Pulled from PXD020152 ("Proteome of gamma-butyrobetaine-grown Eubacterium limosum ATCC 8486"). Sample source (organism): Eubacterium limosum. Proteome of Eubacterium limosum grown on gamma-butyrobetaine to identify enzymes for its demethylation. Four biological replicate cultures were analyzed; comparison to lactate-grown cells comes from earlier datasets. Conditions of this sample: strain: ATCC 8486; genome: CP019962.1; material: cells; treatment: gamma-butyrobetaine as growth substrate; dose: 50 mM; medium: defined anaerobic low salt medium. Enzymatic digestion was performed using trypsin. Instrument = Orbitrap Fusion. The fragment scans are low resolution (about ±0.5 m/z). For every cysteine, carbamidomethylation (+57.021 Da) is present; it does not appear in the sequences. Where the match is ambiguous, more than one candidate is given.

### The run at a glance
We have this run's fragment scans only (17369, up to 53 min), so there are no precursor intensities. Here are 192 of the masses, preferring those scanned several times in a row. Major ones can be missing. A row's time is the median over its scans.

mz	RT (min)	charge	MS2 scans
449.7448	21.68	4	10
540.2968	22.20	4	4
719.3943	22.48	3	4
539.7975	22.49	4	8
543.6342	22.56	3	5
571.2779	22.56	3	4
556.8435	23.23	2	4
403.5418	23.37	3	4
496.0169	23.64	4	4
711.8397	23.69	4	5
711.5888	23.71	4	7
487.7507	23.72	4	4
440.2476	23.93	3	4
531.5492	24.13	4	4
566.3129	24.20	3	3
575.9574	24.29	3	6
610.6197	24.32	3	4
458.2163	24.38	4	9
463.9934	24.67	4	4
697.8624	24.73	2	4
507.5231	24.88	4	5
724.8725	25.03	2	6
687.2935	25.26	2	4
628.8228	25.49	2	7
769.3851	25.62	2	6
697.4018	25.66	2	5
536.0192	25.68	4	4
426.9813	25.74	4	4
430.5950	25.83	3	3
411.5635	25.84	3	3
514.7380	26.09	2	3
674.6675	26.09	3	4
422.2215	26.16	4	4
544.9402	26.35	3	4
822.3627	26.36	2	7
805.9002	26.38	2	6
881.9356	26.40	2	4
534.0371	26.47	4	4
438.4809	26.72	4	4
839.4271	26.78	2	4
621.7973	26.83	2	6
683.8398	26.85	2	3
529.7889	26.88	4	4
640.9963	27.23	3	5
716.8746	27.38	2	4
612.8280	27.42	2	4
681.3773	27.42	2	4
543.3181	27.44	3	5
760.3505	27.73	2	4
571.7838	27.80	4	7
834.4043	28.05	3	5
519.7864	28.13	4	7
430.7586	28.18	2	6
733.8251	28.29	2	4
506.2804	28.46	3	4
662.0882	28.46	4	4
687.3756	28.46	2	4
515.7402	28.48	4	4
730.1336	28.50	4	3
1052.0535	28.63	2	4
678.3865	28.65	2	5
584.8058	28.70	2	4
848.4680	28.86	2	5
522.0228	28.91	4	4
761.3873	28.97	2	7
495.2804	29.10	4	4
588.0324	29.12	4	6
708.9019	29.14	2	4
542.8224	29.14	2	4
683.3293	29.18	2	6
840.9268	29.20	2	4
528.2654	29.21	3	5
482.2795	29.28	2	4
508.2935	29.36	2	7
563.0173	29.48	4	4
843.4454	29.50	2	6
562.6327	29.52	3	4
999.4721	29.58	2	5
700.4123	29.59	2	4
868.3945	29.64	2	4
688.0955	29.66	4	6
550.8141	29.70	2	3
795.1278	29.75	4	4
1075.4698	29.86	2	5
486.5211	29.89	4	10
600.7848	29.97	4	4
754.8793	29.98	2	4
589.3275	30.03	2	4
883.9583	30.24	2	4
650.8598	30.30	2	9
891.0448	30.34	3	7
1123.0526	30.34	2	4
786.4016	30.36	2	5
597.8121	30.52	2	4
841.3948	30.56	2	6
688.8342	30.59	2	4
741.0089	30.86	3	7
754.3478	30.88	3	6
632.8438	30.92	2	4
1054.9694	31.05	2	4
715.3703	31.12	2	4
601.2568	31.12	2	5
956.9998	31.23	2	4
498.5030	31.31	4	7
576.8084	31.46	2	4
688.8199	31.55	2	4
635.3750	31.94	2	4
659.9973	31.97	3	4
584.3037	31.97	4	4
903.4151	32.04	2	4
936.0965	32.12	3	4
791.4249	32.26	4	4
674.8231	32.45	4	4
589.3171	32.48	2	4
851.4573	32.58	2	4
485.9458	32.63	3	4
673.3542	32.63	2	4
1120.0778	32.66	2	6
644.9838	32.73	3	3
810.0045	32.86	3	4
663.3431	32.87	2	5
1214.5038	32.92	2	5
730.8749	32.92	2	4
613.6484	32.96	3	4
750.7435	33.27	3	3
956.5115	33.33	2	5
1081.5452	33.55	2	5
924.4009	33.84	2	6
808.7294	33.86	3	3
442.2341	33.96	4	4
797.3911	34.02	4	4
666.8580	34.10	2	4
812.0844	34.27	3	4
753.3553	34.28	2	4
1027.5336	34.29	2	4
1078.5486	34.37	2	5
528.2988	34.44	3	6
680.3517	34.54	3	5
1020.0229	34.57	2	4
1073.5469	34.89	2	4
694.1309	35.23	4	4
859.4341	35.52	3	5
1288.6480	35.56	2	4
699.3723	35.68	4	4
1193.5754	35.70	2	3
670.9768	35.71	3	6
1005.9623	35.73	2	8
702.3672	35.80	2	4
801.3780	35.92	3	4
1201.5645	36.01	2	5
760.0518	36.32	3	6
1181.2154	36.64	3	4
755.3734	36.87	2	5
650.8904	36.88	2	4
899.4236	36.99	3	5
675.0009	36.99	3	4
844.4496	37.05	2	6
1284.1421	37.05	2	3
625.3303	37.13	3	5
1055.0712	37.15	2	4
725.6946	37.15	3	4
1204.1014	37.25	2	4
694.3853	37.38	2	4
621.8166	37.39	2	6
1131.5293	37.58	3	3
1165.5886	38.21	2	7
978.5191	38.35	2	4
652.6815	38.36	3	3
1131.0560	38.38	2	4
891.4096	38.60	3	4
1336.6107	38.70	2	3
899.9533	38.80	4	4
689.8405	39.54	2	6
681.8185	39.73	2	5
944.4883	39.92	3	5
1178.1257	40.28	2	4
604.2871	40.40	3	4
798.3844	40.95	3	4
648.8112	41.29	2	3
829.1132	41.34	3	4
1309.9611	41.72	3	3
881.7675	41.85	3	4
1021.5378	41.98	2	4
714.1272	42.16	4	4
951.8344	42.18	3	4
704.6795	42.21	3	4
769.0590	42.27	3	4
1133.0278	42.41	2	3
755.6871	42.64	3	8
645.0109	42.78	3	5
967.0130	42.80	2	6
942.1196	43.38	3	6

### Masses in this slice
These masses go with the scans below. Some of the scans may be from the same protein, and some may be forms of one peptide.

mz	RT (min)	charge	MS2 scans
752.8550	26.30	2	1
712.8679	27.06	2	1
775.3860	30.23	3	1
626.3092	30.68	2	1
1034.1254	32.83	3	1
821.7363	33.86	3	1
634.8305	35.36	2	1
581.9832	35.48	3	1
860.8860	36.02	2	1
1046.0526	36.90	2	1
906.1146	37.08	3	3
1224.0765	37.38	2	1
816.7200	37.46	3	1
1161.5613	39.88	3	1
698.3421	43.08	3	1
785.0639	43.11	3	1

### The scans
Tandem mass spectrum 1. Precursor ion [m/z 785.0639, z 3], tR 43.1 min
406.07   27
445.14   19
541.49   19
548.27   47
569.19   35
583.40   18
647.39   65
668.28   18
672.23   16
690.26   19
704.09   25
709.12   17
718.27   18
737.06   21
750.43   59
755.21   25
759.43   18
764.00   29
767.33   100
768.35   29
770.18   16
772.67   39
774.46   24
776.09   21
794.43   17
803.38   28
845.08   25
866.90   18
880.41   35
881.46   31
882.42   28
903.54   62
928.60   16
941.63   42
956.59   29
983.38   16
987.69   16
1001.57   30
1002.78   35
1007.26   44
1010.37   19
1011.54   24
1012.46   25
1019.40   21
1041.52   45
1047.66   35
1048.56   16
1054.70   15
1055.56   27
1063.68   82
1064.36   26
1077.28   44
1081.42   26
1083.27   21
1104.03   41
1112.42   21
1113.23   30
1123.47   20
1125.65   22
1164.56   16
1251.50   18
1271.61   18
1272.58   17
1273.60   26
Likeliest peptide: NIIGEIEGGELFAESFVCAGIK
Assignment confidence: 0.99
Protein: Crp/Fnr family transcriptional regulator (B2M23_17950, A0AAC9QX19)
Labelled peaks:
548.27 → y5
647.39 → y6
794.43 → y7
1010.37 → y9
1081.42 → y10
541.49 → y10(2+)
1007.26 → y19(2+)
1063.68 → y20(2+)
1012.46 → b10
1125.65 → b11
672.23 → b13(2+)
737.06 → b14(2+)
903.54 → b17(2+)
983.38 → b18(2+)
1047.66 → b20(2+)
1104.03 → b21(2+)
845.08 → b16-H2O(2+)

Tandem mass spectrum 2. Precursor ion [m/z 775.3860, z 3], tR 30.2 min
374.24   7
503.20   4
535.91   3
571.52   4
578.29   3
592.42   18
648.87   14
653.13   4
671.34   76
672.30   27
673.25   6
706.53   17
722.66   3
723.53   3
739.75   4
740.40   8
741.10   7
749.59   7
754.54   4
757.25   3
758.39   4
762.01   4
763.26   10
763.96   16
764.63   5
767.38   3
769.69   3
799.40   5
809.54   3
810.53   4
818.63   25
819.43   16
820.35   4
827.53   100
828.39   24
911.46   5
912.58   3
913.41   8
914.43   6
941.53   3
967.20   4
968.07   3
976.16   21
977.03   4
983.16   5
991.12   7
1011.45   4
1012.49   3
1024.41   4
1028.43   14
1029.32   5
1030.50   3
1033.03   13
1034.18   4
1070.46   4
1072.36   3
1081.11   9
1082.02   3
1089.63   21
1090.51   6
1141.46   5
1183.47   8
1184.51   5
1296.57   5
Likeliest peptide: TEIPHESFEIIDNQPAENLK
Assignment confidence: 0.99
Protein: Uncharacterized protein (B2M23_13945, A0AAC9W3Z3)
Labelled peaks:
374.24 → y3
503.20 → y4
671.34 → y6
799.40 → y7
913.41 → y8
1028.43 → y9
1141.46 → y10
809.54 → y14(2+)
991.12 → y17(2+)
578.29 → b5
1070.46 → b9
1183.47 → b10
592.42 → b10(2+)
1296.57 → b11
648.87 → b11(2+)
706.53 → b12(2+)
763.26 → b13(2+)
827.53 → b14(2+)
911.46 → b16(2+)
976.16 → b17(2+)
1033.03 → b18(2+)
1089.63 → b19(2+)
1011.45 → y9-NH3
818.63 → b14-H2O(2+) or b14-NH3(2+)
672.30 → y6 M+1
1012.49 → y9-NH3 M+1
1029.32 → y9 M+1
1184.51 → b10 M+1

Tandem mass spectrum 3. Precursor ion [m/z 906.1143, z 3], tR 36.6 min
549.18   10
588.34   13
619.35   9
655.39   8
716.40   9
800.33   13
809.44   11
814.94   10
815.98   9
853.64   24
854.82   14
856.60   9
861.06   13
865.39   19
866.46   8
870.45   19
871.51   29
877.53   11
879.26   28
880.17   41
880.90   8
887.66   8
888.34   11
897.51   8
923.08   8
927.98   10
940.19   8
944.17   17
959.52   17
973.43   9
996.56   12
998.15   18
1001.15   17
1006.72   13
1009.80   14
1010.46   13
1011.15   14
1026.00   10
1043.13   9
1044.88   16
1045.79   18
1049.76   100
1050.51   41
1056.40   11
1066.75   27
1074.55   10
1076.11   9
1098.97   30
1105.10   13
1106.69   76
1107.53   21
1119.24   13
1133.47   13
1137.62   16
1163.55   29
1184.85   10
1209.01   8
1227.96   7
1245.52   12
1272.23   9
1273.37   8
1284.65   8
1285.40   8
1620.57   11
Likeliest peptide: FDEINPDEYDGILVPGGWAPDKLR
Assignment confidence: 0.90
Protein: Protease (B2M23_05825, A0AAC9QSS5)
Labelled peaks:
1001.15 → y18(2+)
1049.76 → y19(2+)
1106.69 → y20(2+)
1163.55 → y21(2+)
1227.96 → y22(2+)
619.35 → b5
716.40 → b6
1620.57 → b14
888.34 → b16(2+)
1009.80 → b18(2+)
1044.88 → b19(2+)

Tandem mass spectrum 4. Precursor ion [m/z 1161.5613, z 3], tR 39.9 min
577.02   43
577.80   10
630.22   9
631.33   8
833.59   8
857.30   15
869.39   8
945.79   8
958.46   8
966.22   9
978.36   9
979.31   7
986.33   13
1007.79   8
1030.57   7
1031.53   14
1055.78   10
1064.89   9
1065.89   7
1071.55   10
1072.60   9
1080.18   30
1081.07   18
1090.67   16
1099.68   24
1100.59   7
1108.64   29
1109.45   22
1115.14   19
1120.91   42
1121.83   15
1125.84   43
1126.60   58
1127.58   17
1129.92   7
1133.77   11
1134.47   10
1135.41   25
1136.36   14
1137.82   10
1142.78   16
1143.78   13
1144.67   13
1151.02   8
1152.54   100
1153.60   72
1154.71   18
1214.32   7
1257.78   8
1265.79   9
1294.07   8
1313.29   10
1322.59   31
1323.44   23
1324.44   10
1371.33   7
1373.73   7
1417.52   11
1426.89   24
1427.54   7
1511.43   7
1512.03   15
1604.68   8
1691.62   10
Likeliest peptide: ADGDDEAHPYDADFINALEVGLPPTGGLGIGIDR isolated at M+2
Assignment confidence: 0.90
Protein: Lysine--tRNA ligase (lysS, A0AAC9QSX8)
Labelled peaks:
630.22 → y6
857.30 → y9
958.46 → y10
1152.54 → y12
577.02 → y12(2+)
1265.79 → y13
1322.59 → y14
966.22 → b18(2+)
1030.57 → b19(2+)
1108.64 → b21(2+)
1511.43 → b30(2+)
1134.47 → y12-H2O
1135.41 → y12-NH3
1604.68 → a15
1080.18 → b20(2+) or y31(3+)
1136.36 → y12-NH3 M+1
1153.60 → y12 M+1
1323.44 → y14 M+1

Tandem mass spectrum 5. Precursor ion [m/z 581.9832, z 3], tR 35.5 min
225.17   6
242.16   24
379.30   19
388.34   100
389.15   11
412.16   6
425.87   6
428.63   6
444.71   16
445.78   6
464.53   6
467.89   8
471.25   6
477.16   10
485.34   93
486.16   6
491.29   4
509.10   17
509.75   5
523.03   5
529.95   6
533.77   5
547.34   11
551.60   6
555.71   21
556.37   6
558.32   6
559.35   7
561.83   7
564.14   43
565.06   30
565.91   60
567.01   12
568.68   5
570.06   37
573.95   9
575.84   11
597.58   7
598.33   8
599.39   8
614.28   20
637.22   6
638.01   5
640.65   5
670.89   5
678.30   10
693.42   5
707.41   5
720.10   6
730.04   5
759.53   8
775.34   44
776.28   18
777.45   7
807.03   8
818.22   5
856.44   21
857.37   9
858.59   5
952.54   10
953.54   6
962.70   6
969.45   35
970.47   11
Likeliest peptide: no reliable match

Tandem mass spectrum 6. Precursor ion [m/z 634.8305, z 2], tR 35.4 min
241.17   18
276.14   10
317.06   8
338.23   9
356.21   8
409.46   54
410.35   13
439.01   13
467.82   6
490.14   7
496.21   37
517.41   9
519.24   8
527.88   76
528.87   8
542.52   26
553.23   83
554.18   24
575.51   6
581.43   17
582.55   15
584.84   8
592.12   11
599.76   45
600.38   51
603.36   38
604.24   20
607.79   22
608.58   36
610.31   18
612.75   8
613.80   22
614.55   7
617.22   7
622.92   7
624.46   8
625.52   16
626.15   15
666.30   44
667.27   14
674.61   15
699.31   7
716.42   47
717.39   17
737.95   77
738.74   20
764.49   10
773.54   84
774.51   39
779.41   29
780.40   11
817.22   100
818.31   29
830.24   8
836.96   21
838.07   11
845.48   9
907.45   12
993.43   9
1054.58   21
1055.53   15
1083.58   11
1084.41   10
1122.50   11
Likeliest peptide: DVFQLIGGYEK
Assignment confidence: 0.99
Protein: Glycosyltransferase 2-like domain-containing protein (B2M23_07245, A0AAC9QTM3)
Labelled peaks:
276.14 → y2
496.21 → y4
553.23 → y5
666.30 → y6
779.41 → y7
907.45 → y8
1054.58 → y9
527.88 → y9(2+)
490.14 → b4
603.36 → b5
716.42 → b6
773.54 → b7
993.43 → b9
1122.50 → b10
699.31 → b6-NH3
554.18 → y5 M+1
604.24 → b5 M+1
667.27 → y6 M+1
717.39 → b6 M+1
774.51 → b7 M+1
780.40 → y7 M+1
1055.53 → y9 M+1

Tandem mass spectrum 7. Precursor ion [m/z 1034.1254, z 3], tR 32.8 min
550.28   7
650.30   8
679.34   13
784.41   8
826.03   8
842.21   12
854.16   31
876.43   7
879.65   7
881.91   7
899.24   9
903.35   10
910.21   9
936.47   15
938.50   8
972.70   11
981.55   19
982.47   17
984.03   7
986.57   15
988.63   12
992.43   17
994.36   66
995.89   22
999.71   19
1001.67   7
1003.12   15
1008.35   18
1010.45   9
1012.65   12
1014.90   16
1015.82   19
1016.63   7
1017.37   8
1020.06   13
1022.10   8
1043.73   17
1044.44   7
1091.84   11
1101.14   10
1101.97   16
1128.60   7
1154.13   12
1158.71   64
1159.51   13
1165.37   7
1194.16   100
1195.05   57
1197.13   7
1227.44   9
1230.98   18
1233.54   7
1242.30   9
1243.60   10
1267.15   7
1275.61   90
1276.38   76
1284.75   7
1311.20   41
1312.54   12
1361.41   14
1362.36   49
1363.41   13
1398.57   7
Likeliest peptide: YDVTAYADDVNENFEAYEEKPVSM[Oxidation]AGR isolated at M+1
Assignment confidence: 0.90
Protein: Lysine--tRNA ligase (lysS, A0AAC9QSX8)
Labelled peaks:
994.36 → y17(2+)
1043.73 → y18(2+)
1101.14 → y19(2+)
1158.71 → y20(2+)
1194.16 → y21(2+)
1275.61 → y22(2+)
1311.20 → y23(2+)
550.28 → b5
784.41 → b7
899.24 → b8
1227.44 → b11

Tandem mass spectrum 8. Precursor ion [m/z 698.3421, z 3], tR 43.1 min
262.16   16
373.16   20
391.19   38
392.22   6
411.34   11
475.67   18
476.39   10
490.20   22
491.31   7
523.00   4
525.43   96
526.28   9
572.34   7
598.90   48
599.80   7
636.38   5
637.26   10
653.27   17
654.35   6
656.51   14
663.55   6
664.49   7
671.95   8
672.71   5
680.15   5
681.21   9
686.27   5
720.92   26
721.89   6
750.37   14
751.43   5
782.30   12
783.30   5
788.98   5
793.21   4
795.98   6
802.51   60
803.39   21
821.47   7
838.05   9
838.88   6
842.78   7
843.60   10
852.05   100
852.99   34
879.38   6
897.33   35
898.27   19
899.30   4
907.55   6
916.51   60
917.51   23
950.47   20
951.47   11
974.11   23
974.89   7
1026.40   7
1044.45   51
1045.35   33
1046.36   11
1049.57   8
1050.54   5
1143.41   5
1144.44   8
Likeliest peptide: HSIGEIIAEVFDEYVEDK
Assignment confidence: 0.99
Protein: Lysine--tRNA ligase (lysS, A0AAC9QSX8)
Labelled peaks:
262.16 → y2
391.19 → y3
490.20 → y4
653.27 → y5
782.30 → y6
897.33 → y7
1044.45 → y8
1143.41 → y9
572.34 → y9(2+)
637.26 → b6
750.37 → b7
821.47 → b8
411.34 → b8(2+)
950.47 → b9
475.67 → b9(2+)
1049.57 → b10
525.43 → b10(2+)
598.90 → b11(2+)
656.51 → b12(2+)
720.92 → b13(2+)
802.51 → b14(2+)
852.05 → b15(2+)
916.51 → b16(2+)
974.11 → b17(2+)
373.16 → y3-H2O
879.38 → y7-H2O
1026.40 → y8-H2O
907.55 → b16-H2O(2+)
392.22 → y3 M+1
491.31 → y4 M+1
654.35 → y5 M+1
751.43 → b7 M+1
783.30 → y6 M+1
898.27 → y7 M+1
951.47 → b9 M+1
1045.35 → y8 M+1
1050.54 → b10 M+1

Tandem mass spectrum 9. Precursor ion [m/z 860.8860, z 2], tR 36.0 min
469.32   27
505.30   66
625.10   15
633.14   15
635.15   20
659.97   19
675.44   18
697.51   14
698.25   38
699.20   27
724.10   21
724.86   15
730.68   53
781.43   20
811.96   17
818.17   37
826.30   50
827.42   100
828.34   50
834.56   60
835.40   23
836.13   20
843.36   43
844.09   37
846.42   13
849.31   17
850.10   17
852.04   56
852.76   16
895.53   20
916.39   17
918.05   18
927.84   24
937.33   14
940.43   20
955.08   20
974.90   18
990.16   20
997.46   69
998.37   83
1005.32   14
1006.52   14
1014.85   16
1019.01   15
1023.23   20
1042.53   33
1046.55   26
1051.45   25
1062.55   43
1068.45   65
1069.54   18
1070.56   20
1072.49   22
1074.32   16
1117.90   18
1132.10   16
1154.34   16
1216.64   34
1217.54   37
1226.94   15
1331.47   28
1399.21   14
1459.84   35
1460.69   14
Likeliest peptide: TCEDFAGLETQFFR
Assignment confidence: 0.99
Protein: Aminotransferase (B2M23_11600, A0AAC9W3Q6)
Labelled peaks:
469.32 → y3
698.25 → y5
827.42 → y6
940.43 → y7
997.46 → y8
1068.45 → y9
1459.84 → y12
730.68 → y12(2+)
724.10 → b6
781.43 → b7
1023.23 → b9
1051.45 → y9-NH3
635.15 → b5-H2O
1005.32 → b9-H2O
625.10 → a5
852.04 → precursor-H2O(2+)
828.34 → y6 M+1
1069.54 → y9 M+1
1460.69 → y12 M+1

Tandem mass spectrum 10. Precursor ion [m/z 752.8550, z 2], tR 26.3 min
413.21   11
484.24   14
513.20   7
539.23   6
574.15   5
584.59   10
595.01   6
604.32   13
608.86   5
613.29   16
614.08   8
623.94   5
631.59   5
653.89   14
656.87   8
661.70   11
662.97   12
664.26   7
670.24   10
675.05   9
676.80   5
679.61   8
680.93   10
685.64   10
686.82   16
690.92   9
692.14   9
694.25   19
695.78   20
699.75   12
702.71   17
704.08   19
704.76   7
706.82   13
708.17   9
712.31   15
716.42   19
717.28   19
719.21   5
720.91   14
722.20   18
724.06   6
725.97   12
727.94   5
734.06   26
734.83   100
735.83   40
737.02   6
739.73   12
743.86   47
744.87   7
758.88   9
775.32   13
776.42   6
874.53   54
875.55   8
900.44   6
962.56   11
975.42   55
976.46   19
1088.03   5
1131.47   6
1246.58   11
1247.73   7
Likeliest peptide: EEDGVTVDVVGEEK
Assignment confidence: 0.90
Protein: Protease (B2M23_05825, A0AAC9QSS5)
Labelled peaks:
775.32 → y7
874.53 → y8
975.42 → y9
1131.47 → y11
1246.58 → y12
623.94 → y12(2+)
413.21 → b4-H2O
613.29 → b6-H2O
712.31 → b7-H2O
743.86 → precursor-H2O(2+)
776.42 → y7 M+1
875.55 → y8 M+1
976.46 → y9 M+1
1247.73 → y12 M+1

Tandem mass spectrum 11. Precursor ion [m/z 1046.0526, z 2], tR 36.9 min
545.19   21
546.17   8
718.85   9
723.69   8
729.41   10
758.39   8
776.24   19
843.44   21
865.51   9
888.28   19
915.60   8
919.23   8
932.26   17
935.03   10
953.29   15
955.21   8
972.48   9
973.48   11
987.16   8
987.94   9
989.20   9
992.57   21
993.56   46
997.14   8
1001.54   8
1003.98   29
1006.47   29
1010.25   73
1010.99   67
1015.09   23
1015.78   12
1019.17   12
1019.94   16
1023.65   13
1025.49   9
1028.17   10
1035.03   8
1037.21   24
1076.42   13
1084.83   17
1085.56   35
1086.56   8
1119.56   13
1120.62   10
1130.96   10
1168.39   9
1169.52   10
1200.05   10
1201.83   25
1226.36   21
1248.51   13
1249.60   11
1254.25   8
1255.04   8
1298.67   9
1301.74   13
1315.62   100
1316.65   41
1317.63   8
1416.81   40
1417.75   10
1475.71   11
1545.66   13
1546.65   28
Likeliest peptide: GFIEVETPVLYNLAGGANAR
Assignment confidence: 0.90
Protein: Lysine--tRNA ligase (lysS, A0AAC9QSX8)
Labelled peaks:
545.19 → y6
729.41 → y8
843.44 → y9
1006.47 → y10
1119.56 → y11
1315.62 → y13
1416.81 → y14
1545.66 → y15
776.24 → b7
972.48 → b9
1085.56 → b10
1248.51 → b11
1475.71 → b13
1546.65 → b14
1298.67 → y13-NH3
758.39 → b7-H2O
1037.21 → precursor-H2O(2+)
1086.56 → b10 M+1
1120.62 → y11 M+1
1249.60 → b11 M+1
1316.65 → y13 M+1
1417.75 → y14 M+1

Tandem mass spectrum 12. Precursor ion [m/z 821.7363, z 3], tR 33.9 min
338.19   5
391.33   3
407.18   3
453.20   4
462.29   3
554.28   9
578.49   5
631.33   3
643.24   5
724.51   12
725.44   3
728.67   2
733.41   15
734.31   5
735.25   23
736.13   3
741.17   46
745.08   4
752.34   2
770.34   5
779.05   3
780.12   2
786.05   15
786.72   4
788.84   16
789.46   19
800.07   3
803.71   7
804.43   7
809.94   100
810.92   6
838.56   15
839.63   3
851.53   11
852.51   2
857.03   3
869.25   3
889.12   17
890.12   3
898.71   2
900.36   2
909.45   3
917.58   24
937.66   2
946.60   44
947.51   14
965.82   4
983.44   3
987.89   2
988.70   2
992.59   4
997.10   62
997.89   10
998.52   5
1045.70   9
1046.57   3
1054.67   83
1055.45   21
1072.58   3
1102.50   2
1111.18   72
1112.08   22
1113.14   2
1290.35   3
Likeliest peptide: EILDTDTVEYEGHDISLAAPFK
Assignment confidence: 0.99
Protein: Lysine--tRNA ligase (lysS, A0AAC9QSX8)
Labelled peaks:
391.33 → y3
462.29 → y4
733.41 → y7
578.49 → y11(2+)
724.51 → y13(2+)
788.84 → y14(2+)
838.56 → y15(2+)
889.12 → y16(2+)
946.60 → y17(2+)
997.10 → y18(2+)
1054.67 → y19(2+)
1111.18 → y20(2+)
741.17 → y20(3+)
909.45 → b16(2+)
1045.70 → y19-H2O(2+)
735.25 → y20-H2O(3+)
338.19 → b3-H2O
453.20 → b4-H2O
554.28 → b5-H2O
770.34 → b7-H2O
998.52 → b9-H2O
734.31 → y7 M+1

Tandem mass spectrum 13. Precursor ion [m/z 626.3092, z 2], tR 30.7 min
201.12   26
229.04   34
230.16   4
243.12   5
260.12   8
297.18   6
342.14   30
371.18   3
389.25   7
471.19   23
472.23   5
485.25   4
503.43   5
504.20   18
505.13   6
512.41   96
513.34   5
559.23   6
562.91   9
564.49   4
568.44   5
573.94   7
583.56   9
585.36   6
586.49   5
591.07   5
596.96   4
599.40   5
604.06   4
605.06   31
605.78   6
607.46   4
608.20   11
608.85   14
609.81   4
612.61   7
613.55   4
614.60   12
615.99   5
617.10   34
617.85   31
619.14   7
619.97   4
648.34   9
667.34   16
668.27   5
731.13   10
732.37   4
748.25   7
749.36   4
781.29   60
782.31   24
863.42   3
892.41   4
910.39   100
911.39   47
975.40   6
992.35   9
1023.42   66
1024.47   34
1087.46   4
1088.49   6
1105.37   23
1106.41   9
Likeliest peptide: DLLENYDEIK
Assignment confidence: 0.99
Protein: Lysine--tRNA ligase (lysS, A0AAC9QSX8)
Labelled peaks:
260.12 → y2
389.25 → y3
504.20 → y4
667.34 → y5
781.29 → y6
910.39 → y7
1023.42 → y8
512.41 → y8(2+)
229.04 → b2
342.14 → b3
471.19 → b4
585.36 → b5
748.25 → b6
863.42 → b7
992.35 → b8
1105.37 → b9
243.12 → y2-NH3
371.18 → y3-H2O
892.41 → y7-H2O
975.40 → b8-NH3
1087.46 → b9-H2O
1088.49 → b9-NH3
201.12 → a2
617.10 → precursor-H2O(2+)
472.23 → b4 M+1
505.13 → y4 M+1
668.27 → y5 M+1
749.36 → b6 M+1
782.31 → y6 M+1
911.39 → y7 M+1
1024.47 → y8 M+1
1106.41 → b9 M+1

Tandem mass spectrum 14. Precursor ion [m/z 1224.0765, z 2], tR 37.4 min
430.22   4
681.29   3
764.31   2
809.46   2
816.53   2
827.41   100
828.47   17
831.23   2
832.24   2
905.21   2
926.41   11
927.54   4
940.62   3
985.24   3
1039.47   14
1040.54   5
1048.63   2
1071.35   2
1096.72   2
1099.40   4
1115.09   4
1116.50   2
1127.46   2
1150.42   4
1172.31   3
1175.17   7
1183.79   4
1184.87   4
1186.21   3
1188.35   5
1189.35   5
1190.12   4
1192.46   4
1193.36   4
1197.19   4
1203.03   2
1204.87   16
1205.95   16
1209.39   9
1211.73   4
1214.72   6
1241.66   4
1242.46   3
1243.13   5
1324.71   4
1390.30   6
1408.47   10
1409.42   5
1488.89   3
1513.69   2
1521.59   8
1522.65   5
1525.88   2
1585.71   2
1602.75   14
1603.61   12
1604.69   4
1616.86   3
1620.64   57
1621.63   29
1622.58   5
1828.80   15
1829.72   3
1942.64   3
Likeliest peptide: FDEINPDEYDGILVPGGWAPDK
Assignment confidence: 0.90
Protein: Protease (B2M23_05825, A0AAC9QSS5)
Labelled peaks:
430.22 → y4
827.41 → y8
926.41 → y9
1039.47 → y10
1324.71 → y13
1616.86 → y15
1828.80 → y17
1150.42 → y21(2+)
831.23 → b7
1408.47 → b12
1521.59 → b13
1620.64 → b14
1602.75 → b14-H2O
828.47 → y8 M+1
927.54 → y9 M+1
1040.54 → y10 M+1
1409.42 → b12 M+1
1522.65 → b13 M+1
1621.63 → b14 M+1
1829.72 → y17 M+1

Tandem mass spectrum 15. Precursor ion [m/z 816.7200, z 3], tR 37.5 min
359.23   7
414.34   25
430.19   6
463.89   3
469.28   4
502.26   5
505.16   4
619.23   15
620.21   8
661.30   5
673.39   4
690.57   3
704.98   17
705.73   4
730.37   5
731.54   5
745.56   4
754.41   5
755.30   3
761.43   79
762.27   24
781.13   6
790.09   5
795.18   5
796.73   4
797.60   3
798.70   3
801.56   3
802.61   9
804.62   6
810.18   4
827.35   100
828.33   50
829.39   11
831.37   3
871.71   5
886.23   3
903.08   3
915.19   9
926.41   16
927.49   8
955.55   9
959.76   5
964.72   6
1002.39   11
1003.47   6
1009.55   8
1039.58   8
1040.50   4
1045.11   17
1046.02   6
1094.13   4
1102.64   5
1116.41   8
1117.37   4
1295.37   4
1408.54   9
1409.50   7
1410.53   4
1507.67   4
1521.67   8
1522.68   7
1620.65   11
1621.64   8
Likeliest peptide: FDEINPDEYDGILVPGGWAPDK isolated at M+1
Assignment confidence: 0.99
Protein: Protease (B2M23_05825, A0AAC9QSS5)
Labelled peaks:
359.23 → y3
430.19 → y4
673.39 → y6
730.37 → y7
827.35 → y8
414.34 → y8(2+)
926.41 → y9
463.89 → y9(2+)
1039.58 → y10
915.19 → y17(2+)
505.16 → b4
619.23 → b5
831.37 → b7
1295.37 → b11
1408.54 → b12
704.98 → b12(2+)
1521.67 → b13
761.43 → b13(2+)
1620.65 → b14
1009.55 → b18(2+)
1045.11 → b19(2+)
620.21 → b5 M+1
828.33 → y8 M+1
927.49 → y9 M+1
1040.50 → y10 M+1
1409.50 → b12 M+1
1522.68 → b13 M+1
1621.64 → b14 M+1

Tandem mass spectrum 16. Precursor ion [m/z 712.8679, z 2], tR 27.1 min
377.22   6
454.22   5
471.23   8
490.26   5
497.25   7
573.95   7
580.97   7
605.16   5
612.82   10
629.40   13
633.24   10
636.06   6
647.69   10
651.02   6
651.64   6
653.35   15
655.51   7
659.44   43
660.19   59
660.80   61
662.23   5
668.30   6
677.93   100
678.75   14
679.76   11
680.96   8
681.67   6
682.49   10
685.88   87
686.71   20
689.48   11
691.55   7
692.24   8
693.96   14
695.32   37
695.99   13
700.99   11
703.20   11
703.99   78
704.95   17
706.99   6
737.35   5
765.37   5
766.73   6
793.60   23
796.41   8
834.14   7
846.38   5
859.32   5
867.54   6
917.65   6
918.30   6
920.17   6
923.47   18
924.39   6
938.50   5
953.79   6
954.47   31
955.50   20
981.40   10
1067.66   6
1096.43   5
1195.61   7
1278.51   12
Likeliest peptide: QTVDGGTLYITEK
Assignment confidence: 0.99
Protein: Uncharacterized protein (B2M23_13945, A0AAC9W3Z3)
Labelled peaks:
377.22 → y3
490.26 → y4
653.35 → y5
867.54 → y7
981.40 → y9
1096.43 → y10
1195.61 → y11
659.44 → b7
1278.51 → b12
918.30 → b9-NH3
703.99 → precursor-H2O(2+)

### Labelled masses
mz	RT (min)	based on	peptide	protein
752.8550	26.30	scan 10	EEDGVTVDVVGEEK	Protease (A0AAC9QSS5)
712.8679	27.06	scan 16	QTVDGGTLYITEK	Uncharacterized protein (A0AAC9W3Z3)
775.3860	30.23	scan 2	TEIPHESFEIIDNQPAENLK	Uncharacterized protein (A0AAC9W3Z3)
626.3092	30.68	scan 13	DLLENYDEIK	lysS
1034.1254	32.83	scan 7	YDVTAYADDVNENFEAYEEKPVSM[Oxidation]AGR isolated at M+1	lysS
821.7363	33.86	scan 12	EILDTDTVEYEGHDISLAAPFK	lysS
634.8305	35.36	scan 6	DVFQLIGGYEK	Glycosyltransferase 2-like domain-containing protein (A0AAC9QTM3)
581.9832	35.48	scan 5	not assigned	-
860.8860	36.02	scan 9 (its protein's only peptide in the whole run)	TCEDFAGLETQFFR	Aminotransferase (A0AAC9W3Q6) (rests on one peptide)
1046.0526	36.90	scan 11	GFIEVETPVLYNLAGGANAR	lysS
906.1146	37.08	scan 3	FDEINPDEYDGILVPGGWAPDKLR	Protease (A0AAC9QSS5)
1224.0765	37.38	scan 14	FDEINPDEYDGILVPGGWAPDK	Protease (A0AAC9QSS5)
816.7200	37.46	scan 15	FDEINPDEYDGILVPGGWAPDK isolated at M+1	Protease (A0AAC9QSS5)
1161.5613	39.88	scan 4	ADGDDEAHPYDADFINALEVGLPPTGGLGIGIDR isolated at M+2	lysS
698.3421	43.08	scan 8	HSIGEIIAEVFDEYVEDK	lysS
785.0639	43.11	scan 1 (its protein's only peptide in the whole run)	NIIGEIEGGELFAESFVCAGIK	Crp/Fnr family transcriptional regulator (A0AAC9QX19) (rests on one peptide)

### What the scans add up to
- Scans 2 and 16: 2 peptides of Uncharacterized protein (B2M23_13945, A0AAC9W3Z3). These scans cover residues 55-67 and 105-124 of its 137 residues.
- Scans 3, 10, 14 and 15: 3 peptides of Protease (B2M23_05825, A0AAC9QSS5). These scans cover residues 27-40 and 58-81 of its 171 residues.
- Scans 4, 7, 8, 11, 12 and 13: 6 peptides of Lysine--tRNA ligase (lysS, A0AAC9QSX8). These scans cover residues 33-59, 88-97, 185-204, 287-308, 348-365 and 430-463 of its 488 residues.